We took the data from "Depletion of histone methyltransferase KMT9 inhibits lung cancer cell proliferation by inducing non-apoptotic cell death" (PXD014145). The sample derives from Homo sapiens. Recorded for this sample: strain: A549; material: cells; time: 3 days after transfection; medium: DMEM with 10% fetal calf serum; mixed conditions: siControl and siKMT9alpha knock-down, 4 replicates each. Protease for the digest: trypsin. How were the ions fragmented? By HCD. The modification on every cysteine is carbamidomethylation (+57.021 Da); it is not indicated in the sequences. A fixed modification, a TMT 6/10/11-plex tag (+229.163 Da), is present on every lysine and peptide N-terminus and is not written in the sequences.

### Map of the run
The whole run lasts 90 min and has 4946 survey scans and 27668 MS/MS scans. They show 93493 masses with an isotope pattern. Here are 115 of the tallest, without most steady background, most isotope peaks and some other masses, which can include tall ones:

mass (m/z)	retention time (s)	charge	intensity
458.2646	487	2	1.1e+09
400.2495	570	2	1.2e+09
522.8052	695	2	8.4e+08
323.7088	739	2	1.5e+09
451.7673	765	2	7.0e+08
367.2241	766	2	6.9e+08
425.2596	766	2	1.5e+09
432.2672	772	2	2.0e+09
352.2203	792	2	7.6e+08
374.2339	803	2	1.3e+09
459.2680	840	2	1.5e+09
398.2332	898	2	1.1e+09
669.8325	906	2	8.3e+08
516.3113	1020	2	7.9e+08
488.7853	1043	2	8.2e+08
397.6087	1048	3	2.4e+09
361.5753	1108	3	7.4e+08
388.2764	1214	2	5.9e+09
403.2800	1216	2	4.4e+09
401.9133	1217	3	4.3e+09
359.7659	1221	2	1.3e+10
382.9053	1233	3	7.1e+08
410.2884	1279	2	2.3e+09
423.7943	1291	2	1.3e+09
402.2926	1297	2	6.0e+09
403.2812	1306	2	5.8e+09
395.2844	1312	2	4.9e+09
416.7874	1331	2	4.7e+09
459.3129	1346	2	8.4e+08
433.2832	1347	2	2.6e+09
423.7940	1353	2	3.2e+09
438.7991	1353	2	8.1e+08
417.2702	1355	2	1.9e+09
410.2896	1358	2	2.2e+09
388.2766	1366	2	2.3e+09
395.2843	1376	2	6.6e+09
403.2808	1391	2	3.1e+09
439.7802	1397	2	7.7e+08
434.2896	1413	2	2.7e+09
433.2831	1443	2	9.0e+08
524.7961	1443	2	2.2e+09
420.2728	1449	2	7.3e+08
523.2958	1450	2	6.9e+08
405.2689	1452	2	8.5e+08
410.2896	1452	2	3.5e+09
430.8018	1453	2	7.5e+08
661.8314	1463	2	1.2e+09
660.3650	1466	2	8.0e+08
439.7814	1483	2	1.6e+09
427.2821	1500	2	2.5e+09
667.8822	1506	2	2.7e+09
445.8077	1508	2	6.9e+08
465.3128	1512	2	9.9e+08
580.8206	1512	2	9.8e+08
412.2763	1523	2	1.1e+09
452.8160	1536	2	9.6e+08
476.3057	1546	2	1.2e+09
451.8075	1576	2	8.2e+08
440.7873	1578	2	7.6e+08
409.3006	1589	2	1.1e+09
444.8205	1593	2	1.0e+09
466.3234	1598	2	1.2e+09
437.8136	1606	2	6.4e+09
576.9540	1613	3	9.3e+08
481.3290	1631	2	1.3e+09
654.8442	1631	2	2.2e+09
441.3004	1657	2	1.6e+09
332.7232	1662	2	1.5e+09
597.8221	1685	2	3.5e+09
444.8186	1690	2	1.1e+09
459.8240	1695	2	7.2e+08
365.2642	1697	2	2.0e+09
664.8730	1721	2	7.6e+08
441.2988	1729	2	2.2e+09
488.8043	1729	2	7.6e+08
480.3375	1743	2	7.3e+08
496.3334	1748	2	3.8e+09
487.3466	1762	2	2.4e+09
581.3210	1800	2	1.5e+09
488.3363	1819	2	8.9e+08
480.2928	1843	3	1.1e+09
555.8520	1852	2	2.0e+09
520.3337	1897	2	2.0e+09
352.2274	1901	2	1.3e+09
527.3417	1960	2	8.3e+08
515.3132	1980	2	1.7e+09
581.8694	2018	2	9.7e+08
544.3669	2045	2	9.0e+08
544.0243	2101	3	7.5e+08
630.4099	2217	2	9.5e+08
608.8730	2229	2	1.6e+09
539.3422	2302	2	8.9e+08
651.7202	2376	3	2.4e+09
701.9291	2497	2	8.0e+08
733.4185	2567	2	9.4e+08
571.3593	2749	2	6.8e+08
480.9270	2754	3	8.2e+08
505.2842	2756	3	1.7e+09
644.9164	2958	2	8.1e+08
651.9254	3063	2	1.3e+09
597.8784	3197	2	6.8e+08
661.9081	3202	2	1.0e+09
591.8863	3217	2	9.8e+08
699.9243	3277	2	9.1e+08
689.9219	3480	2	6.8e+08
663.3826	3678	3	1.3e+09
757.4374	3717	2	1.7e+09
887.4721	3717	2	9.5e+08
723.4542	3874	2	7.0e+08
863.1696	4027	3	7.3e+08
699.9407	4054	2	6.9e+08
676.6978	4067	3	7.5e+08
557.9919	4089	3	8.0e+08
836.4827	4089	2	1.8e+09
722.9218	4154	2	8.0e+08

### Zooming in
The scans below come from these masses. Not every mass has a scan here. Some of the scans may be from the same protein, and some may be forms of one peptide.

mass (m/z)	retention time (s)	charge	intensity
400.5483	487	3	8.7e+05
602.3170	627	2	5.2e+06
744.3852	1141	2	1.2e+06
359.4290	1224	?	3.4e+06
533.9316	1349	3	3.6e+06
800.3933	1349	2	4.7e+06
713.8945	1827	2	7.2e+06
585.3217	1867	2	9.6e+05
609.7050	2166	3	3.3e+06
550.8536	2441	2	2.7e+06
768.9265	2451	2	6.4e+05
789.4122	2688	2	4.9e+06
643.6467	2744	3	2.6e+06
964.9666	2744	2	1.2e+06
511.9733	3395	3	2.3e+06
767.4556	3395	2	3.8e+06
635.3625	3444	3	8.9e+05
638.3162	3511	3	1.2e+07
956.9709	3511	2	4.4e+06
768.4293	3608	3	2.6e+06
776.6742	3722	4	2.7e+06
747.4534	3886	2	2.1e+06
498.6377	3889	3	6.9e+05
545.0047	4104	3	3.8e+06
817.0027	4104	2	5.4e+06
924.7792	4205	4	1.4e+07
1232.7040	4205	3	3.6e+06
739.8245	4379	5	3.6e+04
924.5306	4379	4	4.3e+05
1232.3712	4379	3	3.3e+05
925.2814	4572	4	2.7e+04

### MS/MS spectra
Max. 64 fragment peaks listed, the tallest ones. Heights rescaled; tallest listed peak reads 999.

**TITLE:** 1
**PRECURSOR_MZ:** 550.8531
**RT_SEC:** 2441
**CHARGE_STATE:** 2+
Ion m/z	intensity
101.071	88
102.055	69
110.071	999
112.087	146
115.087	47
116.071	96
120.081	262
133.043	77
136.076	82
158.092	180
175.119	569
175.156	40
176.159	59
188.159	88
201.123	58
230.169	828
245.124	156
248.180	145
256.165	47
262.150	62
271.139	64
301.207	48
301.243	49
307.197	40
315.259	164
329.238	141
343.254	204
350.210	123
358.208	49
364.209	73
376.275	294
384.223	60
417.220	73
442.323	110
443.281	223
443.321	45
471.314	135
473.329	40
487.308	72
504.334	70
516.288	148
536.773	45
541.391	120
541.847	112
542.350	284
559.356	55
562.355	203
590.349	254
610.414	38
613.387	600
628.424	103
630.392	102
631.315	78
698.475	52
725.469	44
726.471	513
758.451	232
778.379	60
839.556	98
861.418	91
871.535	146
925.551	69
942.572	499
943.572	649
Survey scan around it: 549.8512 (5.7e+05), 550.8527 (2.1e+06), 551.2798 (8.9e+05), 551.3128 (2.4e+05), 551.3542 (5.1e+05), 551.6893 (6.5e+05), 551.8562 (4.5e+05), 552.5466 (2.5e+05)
Peaks accounted for: 101.071: Q immonium, 112.087: R-17 immonium, 158.092: y(1)-17, 175.119: y(1), 230.169: intact tag, 245.124: y(2)-17, 256.165: internal AAL, 262.150: y(2), 271.139: internal QAA, 315.259: a(1), 343.254: b(1), 358.208: y(3)-17, 384.223: internal QAAL, 443.321: a(2), 471.314: b(2), 541.847: precursor-18^2, 542.350: b(3), 559.356: y(5), 613.387: b(4), 630.392: y(6), 698.475: a(5), 726.471: b(5), 758.451: y(7), 839.556: b(6)
Best hit: LQAALISR
P(correct): 0.99
Close rivals: -
From: Golgin subfamily B member 1 (GOLGB1, Q14789)

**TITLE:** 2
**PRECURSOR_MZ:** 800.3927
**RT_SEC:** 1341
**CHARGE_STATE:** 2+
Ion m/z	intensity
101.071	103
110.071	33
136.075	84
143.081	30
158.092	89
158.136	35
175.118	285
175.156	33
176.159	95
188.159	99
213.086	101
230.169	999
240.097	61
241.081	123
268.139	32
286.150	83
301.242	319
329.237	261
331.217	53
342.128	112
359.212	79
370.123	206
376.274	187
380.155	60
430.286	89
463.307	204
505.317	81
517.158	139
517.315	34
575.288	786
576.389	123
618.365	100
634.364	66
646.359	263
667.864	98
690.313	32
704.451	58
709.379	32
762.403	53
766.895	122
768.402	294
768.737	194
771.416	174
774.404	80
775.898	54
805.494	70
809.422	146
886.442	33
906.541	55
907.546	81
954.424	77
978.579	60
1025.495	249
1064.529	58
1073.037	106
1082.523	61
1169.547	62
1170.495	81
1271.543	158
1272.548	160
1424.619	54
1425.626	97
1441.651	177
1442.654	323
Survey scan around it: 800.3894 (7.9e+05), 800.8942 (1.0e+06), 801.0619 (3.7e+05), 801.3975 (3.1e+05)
Peaks accounted for: 101.071: Q immonium, 136.075: Y immonium, 158.092: y(1)-17, 175.118: y(1), 230.169: intact tag, 286.150: y(2)-17, 301.242: a(1), 329.237: b(1), 430.286: b(2), 517.315: b(3), 575.288: y(5), 618.365: a(4), 646.359: b(4), 690.313: y(6), 809.422: b(5), 954.424: y(8), 1025.495: b(7), 1082.523: b(8), 1169.547: b(9), 1170.495: y(10), 1271.543: y(11), 1272.548: y(11) isotope
Best hit: VTSEYTDGSQQR
P(correct): 0.99
Close rivals: -
From: Microtubule-associated tumor suppressor 1 (MTUS1, Q9ULD2)

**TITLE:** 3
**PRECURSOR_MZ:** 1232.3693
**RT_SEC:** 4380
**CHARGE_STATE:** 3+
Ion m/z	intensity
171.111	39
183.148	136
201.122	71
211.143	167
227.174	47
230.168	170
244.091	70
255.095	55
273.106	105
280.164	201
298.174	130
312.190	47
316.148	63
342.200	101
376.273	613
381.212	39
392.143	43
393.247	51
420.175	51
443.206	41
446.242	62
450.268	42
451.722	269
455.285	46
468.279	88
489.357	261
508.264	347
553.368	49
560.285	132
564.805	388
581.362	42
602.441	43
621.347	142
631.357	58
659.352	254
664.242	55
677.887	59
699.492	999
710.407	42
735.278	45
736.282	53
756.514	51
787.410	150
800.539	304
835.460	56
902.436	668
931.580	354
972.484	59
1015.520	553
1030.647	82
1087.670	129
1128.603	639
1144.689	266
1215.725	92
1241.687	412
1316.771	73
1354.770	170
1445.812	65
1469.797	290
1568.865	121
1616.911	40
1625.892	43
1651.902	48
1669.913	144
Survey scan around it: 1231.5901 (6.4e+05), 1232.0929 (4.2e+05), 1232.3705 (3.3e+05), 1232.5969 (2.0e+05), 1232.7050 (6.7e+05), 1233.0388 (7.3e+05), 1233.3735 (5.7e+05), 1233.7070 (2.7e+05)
Peaks accounted for: 171.111: internal LG, 183.148: internal PL-28, 201.122: internal VT, 211.143: internal PL, 227.174: internal LL, 230.168: intact tag, 244.091: internal EN, 280.164: internal VTP-18, 298.174: internal VTP, 312.190: internal TPL, 316.148: internal DVT, 342.200: internal DLL, 376.273: y(1), 446.242: b(2), 455.285: internal DLLL, 468.279: internal PLSLG, 489.357: y(2), 560.285: b(3), 581.362: internal PLSLGI, 602.441: y(3), 631.357: a(4), 659.352: b(4), 699.492: y(4), 787.410: b(5), 800.539: y(5), 902.436: b(6), 931.580: y(6), 1015.520: b(7), 1030.647: y(7), 1087.670: y(8), 1128.603: b(8), 1144.689: y(9), 1215.725: y(10), 1241.687: b(9), 1316.771: y(11), 1354.770: b(10), 1445.812: y(12), 1469.797: b(11), 1568.865: b(12), 1616.911: y(29)-17^2, 1651.902: b(13)-18, 1669.913: b(13)
Best hit: SENVQDLLLLDVTPLSLGIETAGGVMTPLIK
P(correct): 0.99
Close rivals: -
From: Heat shock-related 70 kDa protein 2 (HSPA2, P54652)

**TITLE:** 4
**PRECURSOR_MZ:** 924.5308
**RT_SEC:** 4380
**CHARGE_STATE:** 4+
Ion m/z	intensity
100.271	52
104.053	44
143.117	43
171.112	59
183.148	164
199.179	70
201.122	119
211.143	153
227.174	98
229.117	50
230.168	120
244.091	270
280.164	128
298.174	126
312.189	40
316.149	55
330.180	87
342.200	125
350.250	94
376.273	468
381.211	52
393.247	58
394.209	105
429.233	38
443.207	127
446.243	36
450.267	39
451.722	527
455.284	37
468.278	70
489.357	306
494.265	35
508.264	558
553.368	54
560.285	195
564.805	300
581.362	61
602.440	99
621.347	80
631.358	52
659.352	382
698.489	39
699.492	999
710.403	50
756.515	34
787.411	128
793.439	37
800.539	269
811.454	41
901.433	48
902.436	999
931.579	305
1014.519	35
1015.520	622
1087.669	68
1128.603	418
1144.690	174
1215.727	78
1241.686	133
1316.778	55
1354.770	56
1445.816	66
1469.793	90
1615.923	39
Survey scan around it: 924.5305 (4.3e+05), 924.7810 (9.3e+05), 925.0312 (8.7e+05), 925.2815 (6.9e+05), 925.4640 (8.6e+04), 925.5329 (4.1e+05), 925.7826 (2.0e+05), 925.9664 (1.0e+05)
The same neutral mass as scan 3, in a different charge state and at about the same time. Shared peaks include scan 3's y(4), y(5), y(6), y(8), y(9), y(10), y(11) and y(12).
Peaks accounted for: 104.053: M immonium, 143.117: internal LG-28, 171.112: internal LG, 183.148: internal PL-28, 199.179: internal LL-28, 201.122: internal VT, 211.143: internal PL, 227.174: internal LL, 229.117: internal DL, 230.168: intact tag, 244.091: internal EN, 280.164: internal VTP-18, 298.174: internal VTP, 312.189: internal TPL, 316.149: internal DVT, 342.200: internal DLL, 350.250: y(4)^2, 376.273: y(1), 429.233: internal LDVT, 446.243: b(2), 455.284: internal DLLL, 468.278: internal PLSLG, 489.357: y(2), 560.285: b(3), 581.362: internal PLSLGI, 602.440: y(3), 631.358: a(4), 659.352: b(4), 699.492: y(4), 787.411: b(5), 800.539: y(5), 902.436: b(6), 931.579: y(6), 1015.520: b(7), 1087.669: y(8), 1128.603: b(8), 1144.690: y(9), 1215.727: y(10), 1241.686: b(9), 1316.778: y(11), 1354.770: b(10), 1445.816: y(12), 1469.793: b(11), 1615.923: y(14)
Best hit: SENVQDLLLLDVTPLSLGIETAGGVMTPLIK
P(correct): 0.99
Close rivals: -
From: Heat shock-related 70 kDa protein 2 (HSPA2, P54652)

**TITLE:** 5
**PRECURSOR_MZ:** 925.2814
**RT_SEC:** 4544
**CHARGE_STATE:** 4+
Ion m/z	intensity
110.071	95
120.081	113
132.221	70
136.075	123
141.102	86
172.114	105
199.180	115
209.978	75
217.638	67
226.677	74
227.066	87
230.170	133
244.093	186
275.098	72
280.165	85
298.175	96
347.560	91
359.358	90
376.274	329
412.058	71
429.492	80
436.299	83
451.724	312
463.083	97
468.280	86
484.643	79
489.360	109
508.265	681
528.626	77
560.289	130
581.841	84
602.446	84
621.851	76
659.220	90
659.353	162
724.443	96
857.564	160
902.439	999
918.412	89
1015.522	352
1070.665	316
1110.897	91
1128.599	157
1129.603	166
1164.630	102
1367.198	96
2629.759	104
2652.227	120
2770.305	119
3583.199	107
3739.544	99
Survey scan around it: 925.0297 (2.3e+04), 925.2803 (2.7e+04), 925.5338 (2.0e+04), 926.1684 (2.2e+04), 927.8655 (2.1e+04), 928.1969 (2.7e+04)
Peaks accounted for: 230.170: intact tag, 280.165: internal VTP-18, 298.175: internal VTP, 376.274: y(1), 468.280: internal PLSLG, 489.360: y(2), 560.289: b(3), 602.446: y(3), 659.353: b(4), 902.439: b(6), 1015.522: b(7), 1128.599: b(8), 1129.603: b(8) isotope
Best hit: SENVQDLLLLDVTPLSLGIETAGGVMTVLIK as its M+1 isotope
P(correct): 0.60
Close rivals: SENVQDLLLLDVTPLSLGIETAGGVMTPLIK as its M+3 isotope (0.30)
From: Heat shock cognate 71 kDa protein (HSPA8, P11142), if the peptide is right

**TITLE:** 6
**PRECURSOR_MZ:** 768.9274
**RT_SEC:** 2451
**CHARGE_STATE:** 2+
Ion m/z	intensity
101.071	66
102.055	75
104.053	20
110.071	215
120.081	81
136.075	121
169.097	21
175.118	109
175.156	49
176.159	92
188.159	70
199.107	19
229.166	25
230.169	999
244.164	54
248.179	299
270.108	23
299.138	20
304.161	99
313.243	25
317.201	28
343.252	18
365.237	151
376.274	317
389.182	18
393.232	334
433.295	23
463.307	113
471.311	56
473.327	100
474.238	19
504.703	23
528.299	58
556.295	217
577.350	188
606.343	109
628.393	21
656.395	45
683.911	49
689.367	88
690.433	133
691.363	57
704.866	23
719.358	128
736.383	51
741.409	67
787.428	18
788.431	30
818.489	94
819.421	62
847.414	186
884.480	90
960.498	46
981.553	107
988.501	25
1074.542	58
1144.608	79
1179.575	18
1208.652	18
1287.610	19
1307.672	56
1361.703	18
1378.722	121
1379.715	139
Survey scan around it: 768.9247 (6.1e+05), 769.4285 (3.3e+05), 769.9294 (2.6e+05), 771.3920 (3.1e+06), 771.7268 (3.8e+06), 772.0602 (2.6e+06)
Peaks accounted for: 101.071: Q immonium, 136.075: Y immonium, 230.169: intact tag, 365.237: a(1), 376.274: y(1), 393.232: b(1), 463.307: y(2), 528.299: a(2), 556.295: b(2), 577.350: y(3), 690.433: y(4), 691.363: a(3), 719.358: b(3), 818.489: y(5), 819.421: a(4), 847.414: b(4), 960.498: b(5), 981.553: y(6), 1074.542: b(6), 1144.608: y(7)
Best hit: YYYQLNSK
P(correct): 0.99
Close rivals: -
From: E3 SUMO-protein ligase CBX4 (CBX4, O00257)

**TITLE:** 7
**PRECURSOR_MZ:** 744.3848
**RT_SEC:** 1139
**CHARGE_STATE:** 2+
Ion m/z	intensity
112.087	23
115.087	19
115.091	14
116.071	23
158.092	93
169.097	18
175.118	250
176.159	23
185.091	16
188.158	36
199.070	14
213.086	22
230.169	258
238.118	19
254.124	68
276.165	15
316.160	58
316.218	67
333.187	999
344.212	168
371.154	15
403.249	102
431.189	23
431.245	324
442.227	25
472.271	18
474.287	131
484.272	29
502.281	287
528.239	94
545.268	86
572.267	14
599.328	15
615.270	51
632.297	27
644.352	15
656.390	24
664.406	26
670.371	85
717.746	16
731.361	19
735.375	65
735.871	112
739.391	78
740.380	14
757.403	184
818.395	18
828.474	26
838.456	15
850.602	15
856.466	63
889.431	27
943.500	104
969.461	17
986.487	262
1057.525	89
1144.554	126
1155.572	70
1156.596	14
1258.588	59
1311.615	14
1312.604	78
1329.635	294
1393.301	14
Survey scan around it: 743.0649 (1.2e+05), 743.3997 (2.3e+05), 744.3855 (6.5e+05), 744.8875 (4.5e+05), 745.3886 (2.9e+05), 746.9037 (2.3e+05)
Peaks accounted for: 112.087: R-17 immonium, 158.092: y(1)-17, 169.097: internal AP, 175.118: y(1), 185.091: internal SP, 213.086: internal PD, 230.169: intact tag, 276.165: y(2), 316.160: y(3)-17, 316.218: a(1), 333.187: y(3), 344.212: b(1), 371.154: internal PDGT, 403.249: a(2), 431.189: y(4)-17, 431.245: b(2), 442.227: internal PASVS, 474.287: a(3), 484.272: b(3)-18, 502.281: b(3), 528.239: y(5)-17, 545.268: y(5), 599.328: b(4), 615.270: y(6)-17, 632.297: y(6), 670.371: b(5), 731.361: y(7), 735.375: precursor-18^2, 735.871: precursor-17^2, 739.391: b(6)-18, 740.380: b(6)-17, 757.403: b(6), 818.395: y(8), 828.474: a(7), 838.456: b(7)-18, 856.466: b(7), 889.431: y(9), 943.500: b(8), 969.461: y(10)-17, 986.487: y(10), 1057.525: y(11), 1144.554: y(12), 1155.572: b(10)
Best hit: NSAPASVSPDGTR
P(correct): 0.99
Close rivals: -
From: Dedicator of cytokinesis protein 4 (DOCK4, Q8N1I0)

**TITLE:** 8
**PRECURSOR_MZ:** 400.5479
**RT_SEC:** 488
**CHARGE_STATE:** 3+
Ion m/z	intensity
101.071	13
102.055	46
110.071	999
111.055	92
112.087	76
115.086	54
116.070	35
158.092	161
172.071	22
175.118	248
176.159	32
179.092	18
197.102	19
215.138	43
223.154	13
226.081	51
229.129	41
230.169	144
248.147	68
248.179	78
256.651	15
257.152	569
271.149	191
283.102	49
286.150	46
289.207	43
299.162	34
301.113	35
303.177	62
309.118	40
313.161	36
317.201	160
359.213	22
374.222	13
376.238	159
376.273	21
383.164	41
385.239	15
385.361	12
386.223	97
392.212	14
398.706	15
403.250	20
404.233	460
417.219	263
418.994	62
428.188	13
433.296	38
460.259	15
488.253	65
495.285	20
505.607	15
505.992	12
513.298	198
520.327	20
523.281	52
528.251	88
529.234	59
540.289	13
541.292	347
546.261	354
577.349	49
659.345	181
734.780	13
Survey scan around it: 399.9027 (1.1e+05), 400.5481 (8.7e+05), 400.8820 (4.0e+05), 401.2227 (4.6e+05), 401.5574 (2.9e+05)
Peaks accounted for: 102.055: E immonium, 110.071: H immonium, 112.087: R-17 immonium, 158.092: y(1)-17, 172.071: internal NG, 175.118: y(1), 229.129: y(2)-17, 230.169: intact tag, 271.149: b(3)^2, 283.102: internal ENG-18, 286.150: y(3)-17, 289.207: a(1), 301.113: internal ENG, 303.177: y(3), 317.201: b(1), 376.238: a(2), 386.223: b(2)-18, 392.212: b(5)^2, 398.706: y(7)^2, 404.233: b(2), 417.219: y(4), 513.298: a(3), 523.281: b(3)-18, 528.251: y(5)-18, 529.234: y(5)-17, 541.292: b(3), 546.261: y(5), 659.345: y(6)
Best hit: SSHLENGAR
P(correct): 0.99
Close rivals: -
From: Dedicator of cytokinesis protein 4 (DOCK4, Q8N1I0)

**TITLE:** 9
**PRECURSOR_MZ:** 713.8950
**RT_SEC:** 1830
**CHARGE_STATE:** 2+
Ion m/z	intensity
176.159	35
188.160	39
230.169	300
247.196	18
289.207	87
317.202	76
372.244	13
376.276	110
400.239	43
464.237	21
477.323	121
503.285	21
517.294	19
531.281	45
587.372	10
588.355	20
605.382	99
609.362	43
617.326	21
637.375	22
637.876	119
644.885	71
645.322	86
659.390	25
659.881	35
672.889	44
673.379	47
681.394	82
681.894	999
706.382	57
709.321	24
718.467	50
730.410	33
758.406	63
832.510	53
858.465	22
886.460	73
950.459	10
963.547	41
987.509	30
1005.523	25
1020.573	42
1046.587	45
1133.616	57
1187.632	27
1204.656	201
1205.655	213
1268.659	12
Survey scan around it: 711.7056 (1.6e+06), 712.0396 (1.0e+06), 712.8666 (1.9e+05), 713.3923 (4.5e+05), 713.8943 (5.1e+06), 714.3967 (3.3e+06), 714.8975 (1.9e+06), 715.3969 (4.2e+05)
Peaks accounted for: 230.169: intact tag, 289.207: a(1), 317.202: b(1), 376.276: y(1), 400.239: b(2)-64, 464.237: b(2), 477.323: y(2), 531.281: b(3)-64, 587.372: y(3)-18, 588.355: y(3)-17, 605.382: y(3), 645.322: b(4)-64, 681.894: precursor-64^2, 709.321: b(4), 718.467: y(4), 758.406: b(5)-64, 832.510: y(5), 886.460: b(6)-64, 950.459: b(6), 963.547: y(6), 987.509: b(7)-64, 1046.587: y(7)-64
Best hit: SM(+15.99)MNLQTK
P(correct): 0.99
Close rivals: -
From: DNA topoisomerase 1 (TOP1, P11387)

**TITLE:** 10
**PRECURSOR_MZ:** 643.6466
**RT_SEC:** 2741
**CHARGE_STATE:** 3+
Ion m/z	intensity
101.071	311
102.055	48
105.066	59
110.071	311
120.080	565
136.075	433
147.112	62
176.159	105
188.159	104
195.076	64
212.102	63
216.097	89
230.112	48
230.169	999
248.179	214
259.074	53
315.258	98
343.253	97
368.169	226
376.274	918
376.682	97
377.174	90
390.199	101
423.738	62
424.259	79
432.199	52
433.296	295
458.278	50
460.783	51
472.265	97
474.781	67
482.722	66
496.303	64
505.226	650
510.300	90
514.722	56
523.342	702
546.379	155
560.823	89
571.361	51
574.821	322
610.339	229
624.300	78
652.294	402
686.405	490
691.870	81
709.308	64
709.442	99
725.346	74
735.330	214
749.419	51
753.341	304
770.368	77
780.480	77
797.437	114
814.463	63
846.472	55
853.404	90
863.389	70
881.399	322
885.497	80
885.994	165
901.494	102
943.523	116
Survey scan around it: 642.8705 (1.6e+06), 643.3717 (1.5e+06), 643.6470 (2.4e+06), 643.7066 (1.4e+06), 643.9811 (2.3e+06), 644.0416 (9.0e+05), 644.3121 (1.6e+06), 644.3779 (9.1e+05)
Peaks accounted for: 101.071: Q immonium, 120.080: F immonium, 136.075: Y immonium, 212.102: internal TQ-18, 216.097: internal SQ, 230.112: internal TQ, 230.169: intact tag, 376.274: y(1), 390.199: b(1), 505.226: b(2), 523.342: y(2), 624.300: a(3), 652.294: b(3), 686.405: y(3), 725.346: a(4), 735.330: b(4)-18, 753.341: b(4), 770.368: y(10)^2, 797.437: y(4)-17, 814.463: y(4), 853.404: a(5), 863.389: b(5)-18, 881.399: b(5), 901.494: y(5)
Best hit: CDFTQM(+15.99)SQYFK
P(correct): 0.99
Close rivals: -
From: DNA topoisomerase 1 (TOP1, P11387)

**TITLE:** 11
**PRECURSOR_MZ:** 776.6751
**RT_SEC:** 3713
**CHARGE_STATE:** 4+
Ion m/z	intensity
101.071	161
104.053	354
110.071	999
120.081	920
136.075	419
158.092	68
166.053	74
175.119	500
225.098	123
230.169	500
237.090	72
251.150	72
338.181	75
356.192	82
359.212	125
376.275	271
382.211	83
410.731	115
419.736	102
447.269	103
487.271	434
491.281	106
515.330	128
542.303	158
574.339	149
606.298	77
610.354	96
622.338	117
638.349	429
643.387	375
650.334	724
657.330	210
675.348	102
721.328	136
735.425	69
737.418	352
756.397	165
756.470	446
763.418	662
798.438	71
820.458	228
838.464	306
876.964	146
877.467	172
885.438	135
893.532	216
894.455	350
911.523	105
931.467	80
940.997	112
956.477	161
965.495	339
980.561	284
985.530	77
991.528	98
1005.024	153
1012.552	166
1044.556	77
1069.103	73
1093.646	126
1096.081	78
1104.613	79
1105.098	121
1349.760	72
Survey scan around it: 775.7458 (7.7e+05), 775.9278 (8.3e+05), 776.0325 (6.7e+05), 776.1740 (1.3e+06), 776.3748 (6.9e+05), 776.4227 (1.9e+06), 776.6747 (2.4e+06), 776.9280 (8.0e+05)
Peaks accounted for: 101.071: Q immonium, 104.053: M immonium, 110.071: H immonium, 136.075: Y immonium, 158.092: y(1)-17, 175.119: y(1), 225.098: internal SH, 230.169: intact tag, 251.150: internal HL, 338.181: internal LSH, 356.192: internal LQN, 359.212: b(1), 447.269: y(7)^2, 487.271: b(2), 515.330: y(4), 622.338: a(3), 643.387: y(5), 650.334: b(3), 675.348: internal SDKD, 735.425: a(4), 756.470: y(6), 763.418: b(4), 876.964: b(11)^2, 877.467: b(11)^2 isotope, 893.532: y(7), 894.455: b(5), 911.523: y(13)^2, 940.997: b(12)^2, 965.495: b(6), 980.561: y(8), 1005.024: b(13)^2, 1012.552: y(15)^2, 1069.103: y(16)^2, 1093.646: y(9), 1096.081: b(15)-18^2, 1104.613: y(17)^2, 1349.760: y(11)
Best hit: EQYLMAISDKDQQLSHLQNLIR as its M+2 isotope
P(correct): 0.99
Close rivals: -
From: Golgin subfamily B member 1 (GOLGB1, Q14789)

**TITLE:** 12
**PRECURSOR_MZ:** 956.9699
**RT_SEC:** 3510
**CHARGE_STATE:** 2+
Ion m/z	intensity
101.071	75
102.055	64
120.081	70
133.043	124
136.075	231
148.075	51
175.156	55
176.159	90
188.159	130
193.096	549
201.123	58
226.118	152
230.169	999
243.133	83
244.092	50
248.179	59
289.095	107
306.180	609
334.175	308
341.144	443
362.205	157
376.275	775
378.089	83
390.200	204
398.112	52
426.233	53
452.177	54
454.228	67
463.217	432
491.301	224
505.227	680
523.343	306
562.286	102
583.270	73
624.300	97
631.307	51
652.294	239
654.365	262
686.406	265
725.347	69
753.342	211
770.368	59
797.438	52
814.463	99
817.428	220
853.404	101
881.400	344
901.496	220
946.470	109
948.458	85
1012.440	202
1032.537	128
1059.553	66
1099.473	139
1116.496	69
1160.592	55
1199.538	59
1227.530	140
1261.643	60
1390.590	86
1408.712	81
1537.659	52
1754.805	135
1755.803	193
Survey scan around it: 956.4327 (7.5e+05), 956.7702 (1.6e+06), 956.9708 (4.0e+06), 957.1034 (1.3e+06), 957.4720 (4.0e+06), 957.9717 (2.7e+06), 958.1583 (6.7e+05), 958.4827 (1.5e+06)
Compared with scan 10, this peptide measures about 15.99 Da lighter. Shared peaks include scan 10's b(3), b(4), b(5), y(1), y(2), y(3), y(4) and y(5).
Peaks accounted for: 101.071: Q immonium, 120.081: F immonium, 133.043: C(cam) immonium, 136.075: Y immonium, 230.169: intact tag, 362.205: a(1), 376.275: y(1), 390.200: b(1), 505.227: b(2), 523.343: y(2), 624.300: a(3), 652.294: b(3), 686.406: y(3), 725.347: a(4), 753.342: b(4), 797.438: y(4)-17, 814.463: y(4), 853.404: a(5), 881.400: b(5), 901.496: y(5), 948.458: precursor-17^2, 1012.440: b(6), 1032.537: y(6), 1099.473: b(7), 1160.592: y(7), 1199.538: a(8), 1227.530: b(8), 1261.643: y(8), 1390.590: b(9), 1408.712: y(9), 1537.659: b(10)
Best hit: CDFTQMSQYFK
P(correct): 0.99
Close rivals: -
From: DNA topoisomerase 1 (TOP1, P11387)

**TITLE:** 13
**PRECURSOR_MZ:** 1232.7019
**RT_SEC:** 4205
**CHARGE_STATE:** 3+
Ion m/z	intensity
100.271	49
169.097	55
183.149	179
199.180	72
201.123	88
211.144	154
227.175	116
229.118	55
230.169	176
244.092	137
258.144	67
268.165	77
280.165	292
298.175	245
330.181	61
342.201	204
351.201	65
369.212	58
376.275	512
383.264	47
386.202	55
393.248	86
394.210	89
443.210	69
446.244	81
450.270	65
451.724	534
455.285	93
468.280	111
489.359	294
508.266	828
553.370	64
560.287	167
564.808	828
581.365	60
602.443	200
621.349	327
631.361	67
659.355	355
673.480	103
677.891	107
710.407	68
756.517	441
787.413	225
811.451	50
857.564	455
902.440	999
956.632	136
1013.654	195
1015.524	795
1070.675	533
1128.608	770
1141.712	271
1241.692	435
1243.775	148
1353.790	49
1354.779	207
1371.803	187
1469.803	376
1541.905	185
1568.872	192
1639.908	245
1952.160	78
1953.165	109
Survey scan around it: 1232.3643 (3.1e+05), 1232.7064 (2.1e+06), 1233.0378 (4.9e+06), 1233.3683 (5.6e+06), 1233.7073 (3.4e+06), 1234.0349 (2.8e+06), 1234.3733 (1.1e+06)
Peaks accounted for: 183.149: internal PL-28, 199.180: internal LL-28, 201.123: internal VT, 211.144: internal PL, 227.175: internal LL, 229.118: internal DL, 230.169: intact tag, 244.092: internal EN, 258.144: internal SLG, 280.165: internal VTP-18, 298.175: internal VTP, 342.201: internal DLL, 376.275: y(1), 446.244: b(2), 455.285: internal DLLL, 468.280: internal PLSLG, 489.359: y(2), 560.287: b(3), 581.365: internal PLSLGI, 602.443: y(3), 631.361: a(4), 659.355: b(4), 787.413: b(5), 902.440: b(6), 1015.524: b(7), 1128.608: b(8), 1241.692: b(9), 1354.779: b(10), 1469.803: b(11), 1568.872: b(12)
Best hit: SENVQDLLLLDVTPLSLGIETAGGVMTPLIK as its M+1 isotope
P(correct): 0.90
Close rivals: -
From: Heat shock-related 70 kDa protein 2 (HSPA2, P54652)

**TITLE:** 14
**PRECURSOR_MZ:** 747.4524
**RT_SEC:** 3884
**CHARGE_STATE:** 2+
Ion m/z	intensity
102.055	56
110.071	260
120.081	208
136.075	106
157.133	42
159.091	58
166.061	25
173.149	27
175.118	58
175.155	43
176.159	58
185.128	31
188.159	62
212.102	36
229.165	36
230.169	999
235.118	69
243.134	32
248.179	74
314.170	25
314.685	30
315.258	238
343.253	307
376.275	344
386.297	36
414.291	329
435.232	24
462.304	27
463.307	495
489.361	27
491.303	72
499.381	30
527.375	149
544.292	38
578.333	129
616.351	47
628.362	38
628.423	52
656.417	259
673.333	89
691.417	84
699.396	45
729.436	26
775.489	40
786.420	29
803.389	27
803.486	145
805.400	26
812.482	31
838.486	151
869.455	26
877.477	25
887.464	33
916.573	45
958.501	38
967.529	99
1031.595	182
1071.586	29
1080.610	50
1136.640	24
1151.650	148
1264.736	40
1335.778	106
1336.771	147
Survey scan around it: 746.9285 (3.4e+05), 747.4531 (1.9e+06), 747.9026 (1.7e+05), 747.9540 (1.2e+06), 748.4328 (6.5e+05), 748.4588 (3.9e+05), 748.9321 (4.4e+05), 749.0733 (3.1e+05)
Peaks accounted for: 102.055: E immonium, 120.081: F immonium, 157.133: internal AL-28, 185.128: internal AL, 230.169: intact tag, 243.134: internal LE, 314.170: internal ALE, 315.258: a(1), 343.253: b(1), 376.275: y(1), 386.297: a(2), 414.291: b(2), 463.307: y(2), 499.381: a(3), 527.375: b(3), 578.333: y(3), 628.423: a(4), 656.417: b(4), 691.417: y(4), 775.489: a(5), 803.486: b(5), 838.486: y(5), 916.573: b(6), 967.529: y(6), 1031.595: b(7), 1080.610: y(7), 1151.650: y(8)
Best hit: IALEFLDSK
P(correct): 0.99
Close rivals: -
From: FAST kinase domain-containing protein 1, mitochondrial (FASTKD1, Q53R41)

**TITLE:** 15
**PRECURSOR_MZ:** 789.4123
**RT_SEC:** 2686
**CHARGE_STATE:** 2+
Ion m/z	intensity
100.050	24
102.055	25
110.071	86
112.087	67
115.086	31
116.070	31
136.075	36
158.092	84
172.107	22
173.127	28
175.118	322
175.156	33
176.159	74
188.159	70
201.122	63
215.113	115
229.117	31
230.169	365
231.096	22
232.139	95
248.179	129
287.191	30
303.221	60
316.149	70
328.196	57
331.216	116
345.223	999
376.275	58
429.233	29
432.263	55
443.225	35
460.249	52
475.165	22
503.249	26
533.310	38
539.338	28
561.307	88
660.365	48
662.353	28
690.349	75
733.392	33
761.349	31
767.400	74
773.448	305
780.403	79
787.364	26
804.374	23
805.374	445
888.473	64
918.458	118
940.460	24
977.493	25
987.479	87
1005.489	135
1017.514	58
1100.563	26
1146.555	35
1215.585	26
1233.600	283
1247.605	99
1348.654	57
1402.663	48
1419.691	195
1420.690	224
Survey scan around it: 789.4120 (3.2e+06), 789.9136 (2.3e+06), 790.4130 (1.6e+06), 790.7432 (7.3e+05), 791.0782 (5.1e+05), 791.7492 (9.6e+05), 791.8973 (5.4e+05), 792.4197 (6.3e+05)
Peaks accounted for: 102.055: E immonium, 112.087: R-17 immonium, 158.092: y(1)-17, 173.127: internal LS-28, 175.118: y(1), 201.122: internal LS, 215.113: y(2)-17, 229.117: internal DL, 230.169: intact tag, 231.096: internal TE, 232.139: y(2), 303.221: a(1), 316.149: internal DLS, 328.196: y(3)-17, 331.216: b(1), 345.223: y(3), 429.233: internal DLSI, 432.263: b(2), 443.225: y(4)-17, 460.249: y(4), 475.165: internal TEED, 533.310: a(3), 561.307: b(3), 660.365: y(6), 662.353: a(4), 690.349: b(4), 773.448: y(7), 780.403: precursor-18^2, 787.364: b(5)-18, 805.374: b(5), 888.473: y(8), 918.458: b(6), 977.493: a(7), 987.479: b(7)-18, 1005.489: b(7), 1017.514: y(9), 1100.563: b(8)-18, 1146.555: y(10), 1215.585: b(9)-18, 1233.600: b(9), 1247.605: y(11)
Best hit: TTEEDLSIDIGR
P(correct): 0.99
Close rivals: -
From: Very low-density lipoprotein receptor (VLDLR, P98155)

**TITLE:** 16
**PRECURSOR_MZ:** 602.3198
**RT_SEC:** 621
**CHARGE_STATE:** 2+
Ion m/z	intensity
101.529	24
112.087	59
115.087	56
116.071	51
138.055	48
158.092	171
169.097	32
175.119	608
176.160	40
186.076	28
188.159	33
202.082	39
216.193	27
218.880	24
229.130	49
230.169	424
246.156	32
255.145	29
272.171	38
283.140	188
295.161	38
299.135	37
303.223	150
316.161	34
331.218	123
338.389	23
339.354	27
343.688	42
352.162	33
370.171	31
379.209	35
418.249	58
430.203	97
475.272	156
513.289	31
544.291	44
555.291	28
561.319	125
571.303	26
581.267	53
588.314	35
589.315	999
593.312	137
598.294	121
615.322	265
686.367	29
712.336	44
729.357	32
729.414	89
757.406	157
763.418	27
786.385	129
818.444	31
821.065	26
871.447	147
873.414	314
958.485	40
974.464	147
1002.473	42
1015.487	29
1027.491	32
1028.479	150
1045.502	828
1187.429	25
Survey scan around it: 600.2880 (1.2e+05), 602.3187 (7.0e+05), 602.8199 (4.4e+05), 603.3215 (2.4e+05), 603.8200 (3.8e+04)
Peaks accounted for: 112.087: R-17 immonium, 158.092: y(1)-17, 169.097: internal PA, 175.119: y(1), 202.082: internal NS, 229.130: y(2)-17, 230.169: intact tag, 246.156: y(2), 283.140: internal NPA, 303.223: a(1), 316.161: y(3)-17, 331.218: b(1), 370.171: internal PANS, 418.249: b(2), 430.203: y(4)-17, 475.272: b(3), 561.319: a(4), 571.303: b(4)-18, 589.315: b(4), 593.312: precursor-18^2, 598.294: y(6)-17, 615.322: y(6), 686.367: b(5), 712.336: y(7)-17, 729.357: y(7), 729.414: a(6), 757.406: b(6), 786.385: y(8), 871.447: b(7), 873.414: y(9), 958.485: b(8)
Best hit: TSGNPANSAR
P(correct): 0.99
Close rivals: -
From: CLIP-associating protein 2 (CLASP2, O75122)

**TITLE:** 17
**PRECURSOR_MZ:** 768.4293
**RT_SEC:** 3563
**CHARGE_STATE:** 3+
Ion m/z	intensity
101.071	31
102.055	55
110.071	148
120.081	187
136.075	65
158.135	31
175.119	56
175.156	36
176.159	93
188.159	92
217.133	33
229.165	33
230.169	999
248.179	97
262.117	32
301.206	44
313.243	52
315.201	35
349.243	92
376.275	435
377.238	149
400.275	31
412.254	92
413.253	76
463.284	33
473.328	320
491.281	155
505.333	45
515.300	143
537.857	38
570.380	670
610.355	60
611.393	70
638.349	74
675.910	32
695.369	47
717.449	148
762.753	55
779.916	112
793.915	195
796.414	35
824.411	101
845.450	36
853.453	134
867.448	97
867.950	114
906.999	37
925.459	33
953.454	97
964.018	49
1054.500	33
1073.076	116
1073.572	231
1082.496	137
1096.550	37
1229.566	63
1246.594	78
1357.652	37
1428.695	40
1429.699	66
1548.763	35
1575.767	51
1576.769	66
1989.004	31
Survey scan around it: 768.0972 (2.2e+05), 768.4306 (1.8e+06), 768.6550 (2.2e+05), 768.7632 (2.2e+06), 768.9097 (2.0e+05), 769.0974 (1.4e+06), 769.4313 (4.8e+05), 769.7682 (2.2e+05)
Peaks accounted for: 102.055: E immonium, 120.081: F immonium, 230.169: intact tag, 262.117: internal NF, 349.243: a(1), 376.275: y(1), 377.238: b(1), 463.284: a(2), 473.328: y(2), 491.281: b(2), 505.333: internal FK, 537.857: y(5)^2, 570.380: y(3), 610.355: a(3), 611.393: y(6)^2, 638.349: b(3), 675.910: y(7)^2, 695.369: b(4), 717.449: y(4), 762.753: precursor-17^3, 793.915: b(9)^2, 796.414: a(5), 824.411: b(5), 867.448: b(10)^2, 867.950: b(10)^2 isotope, 906.999: y(11)^2, 925.459: a(6), 953.454: b(6), 964.018: y(12)^2, 1054.500: a(7), 1082.496: b(7), 1229.566: b(8)
Best hit: FNFGEEEFKFPPK
P(correct): 0.99
Close rivals: -
From: ATP-dependent RNA helicase DDX1 (DDX1, Q92499)

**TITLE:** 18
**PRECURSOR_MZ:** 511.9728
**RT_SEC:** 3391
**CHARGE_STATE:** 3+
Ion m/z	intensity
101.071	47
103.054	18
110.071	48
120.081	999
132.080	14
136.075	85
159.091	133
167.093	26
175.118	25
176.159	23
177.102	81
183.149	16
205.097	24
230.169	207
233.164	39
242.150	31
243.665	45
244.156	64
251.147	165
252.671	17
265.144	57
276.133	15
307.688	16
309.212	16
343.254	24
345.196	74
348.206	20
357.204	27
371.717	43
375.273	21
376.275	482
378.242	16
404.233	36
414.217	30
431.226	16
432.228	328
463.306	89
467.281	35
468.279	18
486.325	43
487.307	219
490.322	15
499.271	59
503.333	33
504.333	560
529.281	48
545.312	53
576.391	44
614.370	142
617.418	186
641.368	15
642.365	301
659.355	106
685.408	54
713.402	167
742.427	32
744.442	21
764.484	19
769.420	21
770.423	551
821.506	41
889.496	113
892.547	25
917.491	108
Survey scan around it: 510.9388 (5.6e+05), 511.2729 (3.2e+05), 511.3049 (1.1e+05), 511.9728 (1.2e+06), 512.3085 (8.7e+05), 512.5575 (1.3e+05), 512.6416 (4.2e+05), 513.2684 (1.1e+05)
Peaks accounted for: 101.071: Q immonium, 120.081: F immonium, 177.102: internal GF-28, 205.097: internal GF, 230.169: intact tag, 242.150: internal LQ, 244.156: y(2)-17^2, 252.671: y(2)^2, 276.133: internal AGF, 309.212: y(3)^2, 345.196: b(1), 376.275: y(1), 404.233: a(2), 414.217: b(2)-18, 432.228: b(2), 486.325: y(2)-18, 487.307: y(2)-17, 504.333: y(2), 529.281: b(3), 614.370: a(4), 617.418: y(3), 642.365: b(4), 685.408: a(5), 713.402: b(5), 742.427: a(6), 764.484: y(4), 770.423: b(6), 821.506: y(5), 889.496: a(7), 892.547: y(6), 917.491: b(7)
Best hit: DSPIAGFLQK
P(correct): 0.99
Close rivals: -
From: Methylmalonyl-CoA epimerase, mitochondrial (MCEE, Q96PE7)

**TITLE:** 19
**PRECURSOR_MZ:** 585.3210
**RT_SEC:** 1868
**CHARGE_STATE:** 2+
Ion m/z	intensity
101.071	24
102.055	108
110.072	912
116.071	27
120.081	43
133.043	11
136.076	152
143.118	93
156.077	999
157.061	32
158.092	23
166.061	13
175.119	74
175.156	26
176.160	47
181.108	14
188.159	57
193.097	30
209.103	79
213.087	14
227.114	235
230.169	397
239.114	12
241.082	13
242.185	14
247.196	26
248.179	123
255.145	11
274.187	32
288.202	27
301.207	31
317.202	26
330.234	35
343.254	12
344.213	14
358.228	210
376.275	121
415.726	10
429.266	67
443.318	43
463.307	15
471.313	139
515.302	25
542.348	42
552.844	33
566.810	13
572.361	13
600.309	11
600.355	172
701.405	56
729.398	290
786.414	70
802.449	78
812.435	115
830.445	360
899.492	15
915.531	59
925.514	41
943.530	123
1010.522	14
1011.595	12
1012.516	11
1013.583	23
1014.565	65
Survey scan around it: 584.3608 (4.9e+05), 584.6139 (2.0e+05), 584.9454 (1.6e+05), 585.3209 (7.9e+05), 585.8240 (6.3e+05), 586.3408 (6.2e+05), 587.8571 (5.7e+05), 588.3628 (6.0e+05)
Peaks accounted for: 101.071: Q immonium, 102.055: E immonium, 110.072: H immonium, 156.077: y(1), 209.103: y(2)-18, 227.114: y(2), 230.169: intact tag, 330.234: a(1), 358.228: b(1), 443.318: a(2), 471.313: b(2), 572.361: a(3), 600.355: b(3), 701.405: a(4), 729.398: b(4), 802.449: a(5), 812.435: b(5)-18, 830.445: b(5), 915.531: a(6), 925.514: b(6)-18, 943.530: b(6), 1014.565: b(7)
Best hit: QIEETLAH
P(correct): 0.99
Close rivals: -
From: Hexokinase-1 (HK1, P19367)

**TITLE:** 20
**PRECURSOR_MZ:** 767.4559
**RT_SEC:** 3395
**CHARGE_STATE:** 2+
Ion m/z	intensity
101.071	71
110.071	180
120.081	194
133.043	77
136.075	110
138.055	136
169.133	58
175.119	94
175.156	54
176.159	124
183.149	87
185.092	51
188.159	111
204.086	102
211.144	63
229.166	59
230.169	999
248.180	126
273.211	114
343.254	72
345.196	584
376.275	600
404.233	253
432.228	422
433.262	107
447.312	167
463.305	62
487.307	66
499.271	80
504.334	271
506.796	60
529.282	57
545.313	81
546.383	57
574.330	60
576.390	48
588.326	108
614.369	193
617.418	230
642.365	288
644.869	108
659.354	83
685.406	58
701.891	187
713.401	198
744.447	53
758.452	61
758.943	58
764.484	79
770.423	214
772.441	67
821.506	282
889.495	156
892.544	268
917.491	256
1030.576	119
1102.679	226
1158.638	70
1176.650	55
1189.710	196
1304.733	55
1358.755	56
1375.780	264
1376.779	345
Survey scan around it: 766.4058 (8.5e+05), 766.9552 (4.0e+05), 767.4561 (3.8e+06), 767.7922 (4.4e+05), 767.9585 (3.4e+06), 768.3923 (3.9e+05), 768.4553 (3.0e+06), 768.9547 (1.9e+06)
The same neutral mass as scan 18, in a different charge state and at about the same time. Shared peaks include scan 18's b(6), b(7), y(1), y(2), y(3), y(4), y(5) and y(6).
Peaks accounted for: 101.071: Q immonium, 120.081: F immonium, 183.149: internal PI-28, 185.092: internal SP, 211.144: internal PI, 230.169: intact tag, 345.196: b(1), 376.275: y(1), 404.233: a(2), 432.228: b(2), 487.307: y(2)-17, 504.334: y(2), 529.282: b(3), 614.369: a(4), 617.418: y(3), 642.365: b(4), 685.406: a(5), 713.401: b(5), 758.452: precursor-18^2, 758.943: precursor-17^2, 764.484: y(4), 770.423: b(6), 821.506: y(5), 889.495: a(7), 892.544: y(6), 917.491: b(7), 1030.576: b(8), 1102.679: y(8), 1158.638: b(9), 1189.710: y(9)
Best hit: DSPIAGFLQK
P(correct): 0.99
Close rivals: -
From: Methylmalonyl-CoA epimerase, mitochondrial (MCEE, Q96PE7)

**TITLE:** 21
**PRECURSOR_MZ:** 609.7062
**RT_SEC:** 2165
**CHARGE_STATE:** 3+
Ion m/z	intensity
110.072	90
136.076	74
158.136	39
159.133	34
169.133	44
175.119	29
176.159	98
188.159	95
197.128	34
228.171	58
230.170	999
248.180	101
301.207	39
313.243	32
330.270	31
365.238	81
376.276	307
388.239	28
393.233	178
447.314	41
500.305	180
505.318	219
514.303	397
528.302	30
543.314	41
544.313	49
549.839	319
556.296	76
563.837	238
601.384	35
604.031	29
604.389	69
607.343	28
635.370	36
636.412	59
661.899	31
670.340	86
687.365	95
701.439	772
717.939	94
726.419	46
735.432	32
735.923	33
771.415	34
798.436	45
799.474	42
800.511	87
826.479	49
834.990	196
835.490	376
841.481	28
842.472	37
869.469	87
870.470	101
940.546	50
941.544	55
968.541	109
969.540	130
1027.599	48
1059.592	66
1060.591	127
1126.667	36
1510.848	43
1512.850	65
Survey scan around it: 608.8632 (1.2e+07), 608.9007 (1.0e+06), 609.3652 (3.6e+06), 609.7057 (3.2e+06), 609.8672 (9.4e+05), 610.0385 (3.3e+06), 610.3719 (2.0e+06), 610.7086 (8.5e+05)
Peaks accounted for: 136.076: Y immonium, 169.133: internal VP-28, 197.128: internal VP, 230.170: intact tag, 365.238: a(1), 376.276: y(1), 393.233: b(1), 505.318: y(2), 514.303: b(4)^2, 528.302: a(2), 556.296: b(2), 563.837: b(5)^2, 604.031: precursor-17^3, 604.389: y(3), 635.370: internal YNK, 636.412: y(7)^2, 661.899: b(7)^2, 670.340: b(3), 701.439: y(4), 717.939: y(8)^2, 726.419: b(8)^2, 800.511: y(5), 1027.599: b(4), 1126.667: b(5)
Best hit: YYNKVPVEK
P(correct): 0.99
Close rivals: -
From: DNA topoisomerase 1 (TOP1, P11387)

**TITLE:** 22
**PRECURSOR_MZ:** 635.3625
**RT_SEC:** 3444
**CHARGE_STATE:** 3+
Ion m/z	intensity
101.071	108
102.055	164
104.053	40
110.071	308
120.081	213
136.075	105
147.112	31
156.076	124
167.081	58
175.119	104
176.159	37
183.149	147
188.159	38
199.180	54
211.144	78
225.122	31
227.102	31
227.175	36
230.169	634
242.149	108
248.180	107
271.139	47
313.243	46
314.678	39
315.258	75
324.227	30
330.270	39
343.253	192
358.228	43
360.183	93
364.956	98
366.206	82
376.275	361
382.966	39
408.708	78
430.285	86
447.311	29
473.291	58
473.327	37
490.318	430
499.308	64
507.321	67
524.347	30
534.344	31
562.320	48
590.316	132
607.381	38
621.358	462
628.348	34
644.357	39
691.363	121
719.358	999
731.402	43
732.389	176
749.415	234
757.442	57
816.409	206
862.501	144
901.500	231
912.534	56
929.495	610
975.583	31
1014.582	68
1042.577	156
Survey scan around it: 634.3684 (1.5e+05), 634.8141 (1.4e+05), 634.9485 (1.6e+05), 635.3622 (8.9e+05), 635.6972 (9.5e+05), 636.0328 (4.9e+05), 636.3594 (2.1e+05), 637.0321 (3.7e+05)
Peaks accounted for: 101.071: Q immonium, 102.055: E immonium, 104.053: M immonium, 183.149: internal PL-28, 199.180: internal LI-28, 211.144: internal PL, 227.102: internal EP, 227.175: internal LI, 230.169: intact tag, 242.149: internal IQ, 315.258: a(1), 324.227: internal PLI, 343.253: b(1), 376.275: y(1), 430.285: b(2), 473.291: y(2)-17, 490.318: y(2), 562.320: a(3), 590.316: b(3), 621.358: y(3), 691.363: a(4), 719.358: b(4), 731.402: y(4)-18, 732.389: y(4)-17, 749.415: y(4), 816.409: b(5), 862.501: y(5), 901.500: a(6), 929.495: b(6), 975.583: y(6), 1014.582: a(7), 1042.577: b(7)
Best hit: ISCEPLIIQMNK
P(correct): 0.99
Close rivals: -
From: FAST kinase domain-containing protein 1, mitochondrial (FASTKD1, Q53R41)

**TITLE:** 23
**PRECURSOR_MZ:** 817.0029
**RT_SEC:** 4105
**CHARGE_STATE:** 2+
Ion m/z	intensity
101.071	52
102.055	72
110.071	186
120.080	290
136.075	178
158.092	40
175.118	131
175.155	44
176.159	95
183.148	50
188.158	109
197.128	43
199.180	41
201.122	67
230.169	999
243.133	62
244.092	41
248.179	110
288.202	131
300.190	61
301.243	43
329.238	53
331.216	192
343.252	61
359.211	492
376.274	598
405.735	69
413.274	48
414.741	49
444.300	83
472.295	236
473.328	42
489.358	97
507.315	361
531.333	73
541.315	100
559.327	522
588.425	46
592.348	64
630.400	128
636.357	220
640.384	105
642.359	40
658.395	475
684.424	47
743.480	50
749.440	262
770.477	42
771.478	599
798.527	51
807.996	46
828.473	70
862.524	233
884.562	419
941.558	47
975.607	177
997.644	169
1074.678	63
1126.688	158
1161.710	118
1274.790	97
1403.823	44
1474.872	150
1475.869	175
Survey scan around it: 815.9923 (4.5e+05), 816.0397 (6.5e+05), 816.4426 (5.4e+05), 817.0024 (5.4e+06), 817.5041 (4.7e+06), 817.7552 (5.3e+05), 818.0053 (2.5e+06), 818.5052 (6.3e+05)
Peaks accounted for: 102.055: E immonium, 201.122: internal LS, 230.169: intact tag, 243.133: internal LE, 300.190: internal LSV, 331.216: a(1), 359.211: b(1), 376.274: y(1), 413.274: internal LSVL, 444.300: a(2), 472.295: b(2), 507.315: y(2), 531.333: a(3), 541.315: b(3)-18, 559.327: b(3), 630.400: a(4), 636.357: y(3), 640.384: b(4)-18, 658.395: b(4), 743.480: a(5), 749.440: y(4), 771.478: b(5), 807.996: precursor-18^2, 862.524: y(5), 884.562: b(6), 975.607: y(6), 997.644: b(7), 1074.678: y(7), 1126.688: b(8), 1161.710: y(8), 1274.790: y(9)
Best hit: ELSVLLLEMK
P(correct): 0.99
Close rivals: -
From: Golgin subfamily B member 1 (GOLGB1, Q14789)

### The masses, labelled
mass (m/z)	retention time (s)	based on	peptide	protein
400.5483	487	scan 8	SSHLENGAR	DOCK4
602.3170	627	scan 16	TSGNPANSAR	CLASP2
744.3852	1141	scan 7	NSAPASVSPDGTR	DOCK4
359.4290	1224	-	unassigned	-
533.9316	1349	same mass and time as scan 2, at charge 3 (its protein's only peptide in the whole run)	VTSEYTDGSQQR	MTUS1 (rests on one peptide)
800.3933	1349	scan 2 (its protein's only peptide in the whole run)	VTSEYTDGSQQR	MTUS1 (rests on one peptide)
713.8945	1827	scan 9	SM(+15.99)MNLQTK	TOP1
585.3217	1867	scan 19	QIEETLAH	HK1
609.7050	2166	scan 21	YYNKVPVEK	TOP1
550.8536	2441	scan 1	LQAALISR	GOLGB1
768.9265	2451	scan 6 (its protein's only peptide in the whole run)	YYYQLNSK	CBX4 (rests on one peptide)
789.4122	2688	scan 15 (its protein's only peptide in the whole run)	TTEEDLSIDIGR	VLDLR (rests on one peptide)
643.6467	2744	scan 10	CDFTQM(+15.99)SQYFK	TOP1
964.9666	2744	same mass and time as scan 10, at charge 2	CDFTQM(+15.99)SQYFK	TOP1
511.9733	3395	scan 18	DSPIAGFLQK	MCEE
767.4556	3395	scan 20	DSPIAGFLQK	MCEE
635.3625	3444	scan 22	ISCEPLIIQMNK	FASTKD1
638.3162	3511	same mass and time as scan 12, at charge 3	CDFTQMSQYFK	TOP1
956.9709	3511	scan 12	CDFTQMSQYFK	TOP1
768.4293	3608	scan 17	FNFGEEEFKFPPK	DDX1
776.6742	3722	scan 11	EQYLMAISDKDQQLSHLQNLIR as its M+2 isotope	GOLGB1
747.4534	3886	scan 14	IALEFLDSK	FASTKD1
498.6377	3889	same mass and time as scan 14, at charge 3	IALEFLDSK	FASTKD1
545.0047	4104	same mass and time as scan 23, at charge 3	ELSVLLLEMK	GOLGB1
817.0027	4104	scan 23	ELSVLLLEMK	GOLGB1
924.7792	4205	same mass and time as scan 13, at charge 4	SENVQDLLLLDVTPLSLGIETAGGVMTPLIK as its M+1 isotope	HSPA2
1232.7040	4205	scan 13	SENVQDLLLLDVTPLSLGIETAGGVMTPLIK as its M+1 isotope	HSPA2
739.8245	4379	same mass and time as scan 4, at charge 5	SENVQDLLLLDVTPLSLGIETAGGVMTPLIK	HSPA2
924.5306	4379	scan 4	SENVQDLLLLDVTPLSLGIETAGGVMTPLIK	HSPA2
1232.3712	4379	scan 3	SENVQDLLLLDVTPLSLGIETAGGVMTPLIK	HSPA2
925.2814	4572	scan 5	SENVQDLLLLDVTPLSLGIETAGGVMTVLIK as its M+1 isotope (uncertain)	HSPA8, if the peptide is right

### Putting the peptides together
- Scans 1, 11 and 23: 3 peptides of Golgin subfamily B member 1 (GOLGB1, Q14789). These scans cover residues 558-567, 1485-1492 and 2968-2989 of its 3259 residues.
- Scans 7 and 8: 2 peptides of Dedicator of cytokinesis protein 4 (DOCK4, Q8N1I0). These scans cover residues 1613-1625 and 1940-1948 of its 1966 residues.
- Scans 9, 10, 12 and 21: 3 peptides of DNA topoisomerase 1 (TOP1, P11387). These scans cover residues 300-310, 537-545 and 643-650 of its 765 residues.
- Scans 14 and 22: 2 peptides of FAST kinase domain-containing protein 1, mitochondrial (FASTKD1, Q53R41). These scans cover residues 34-45 and 777-785 of its 847 residues.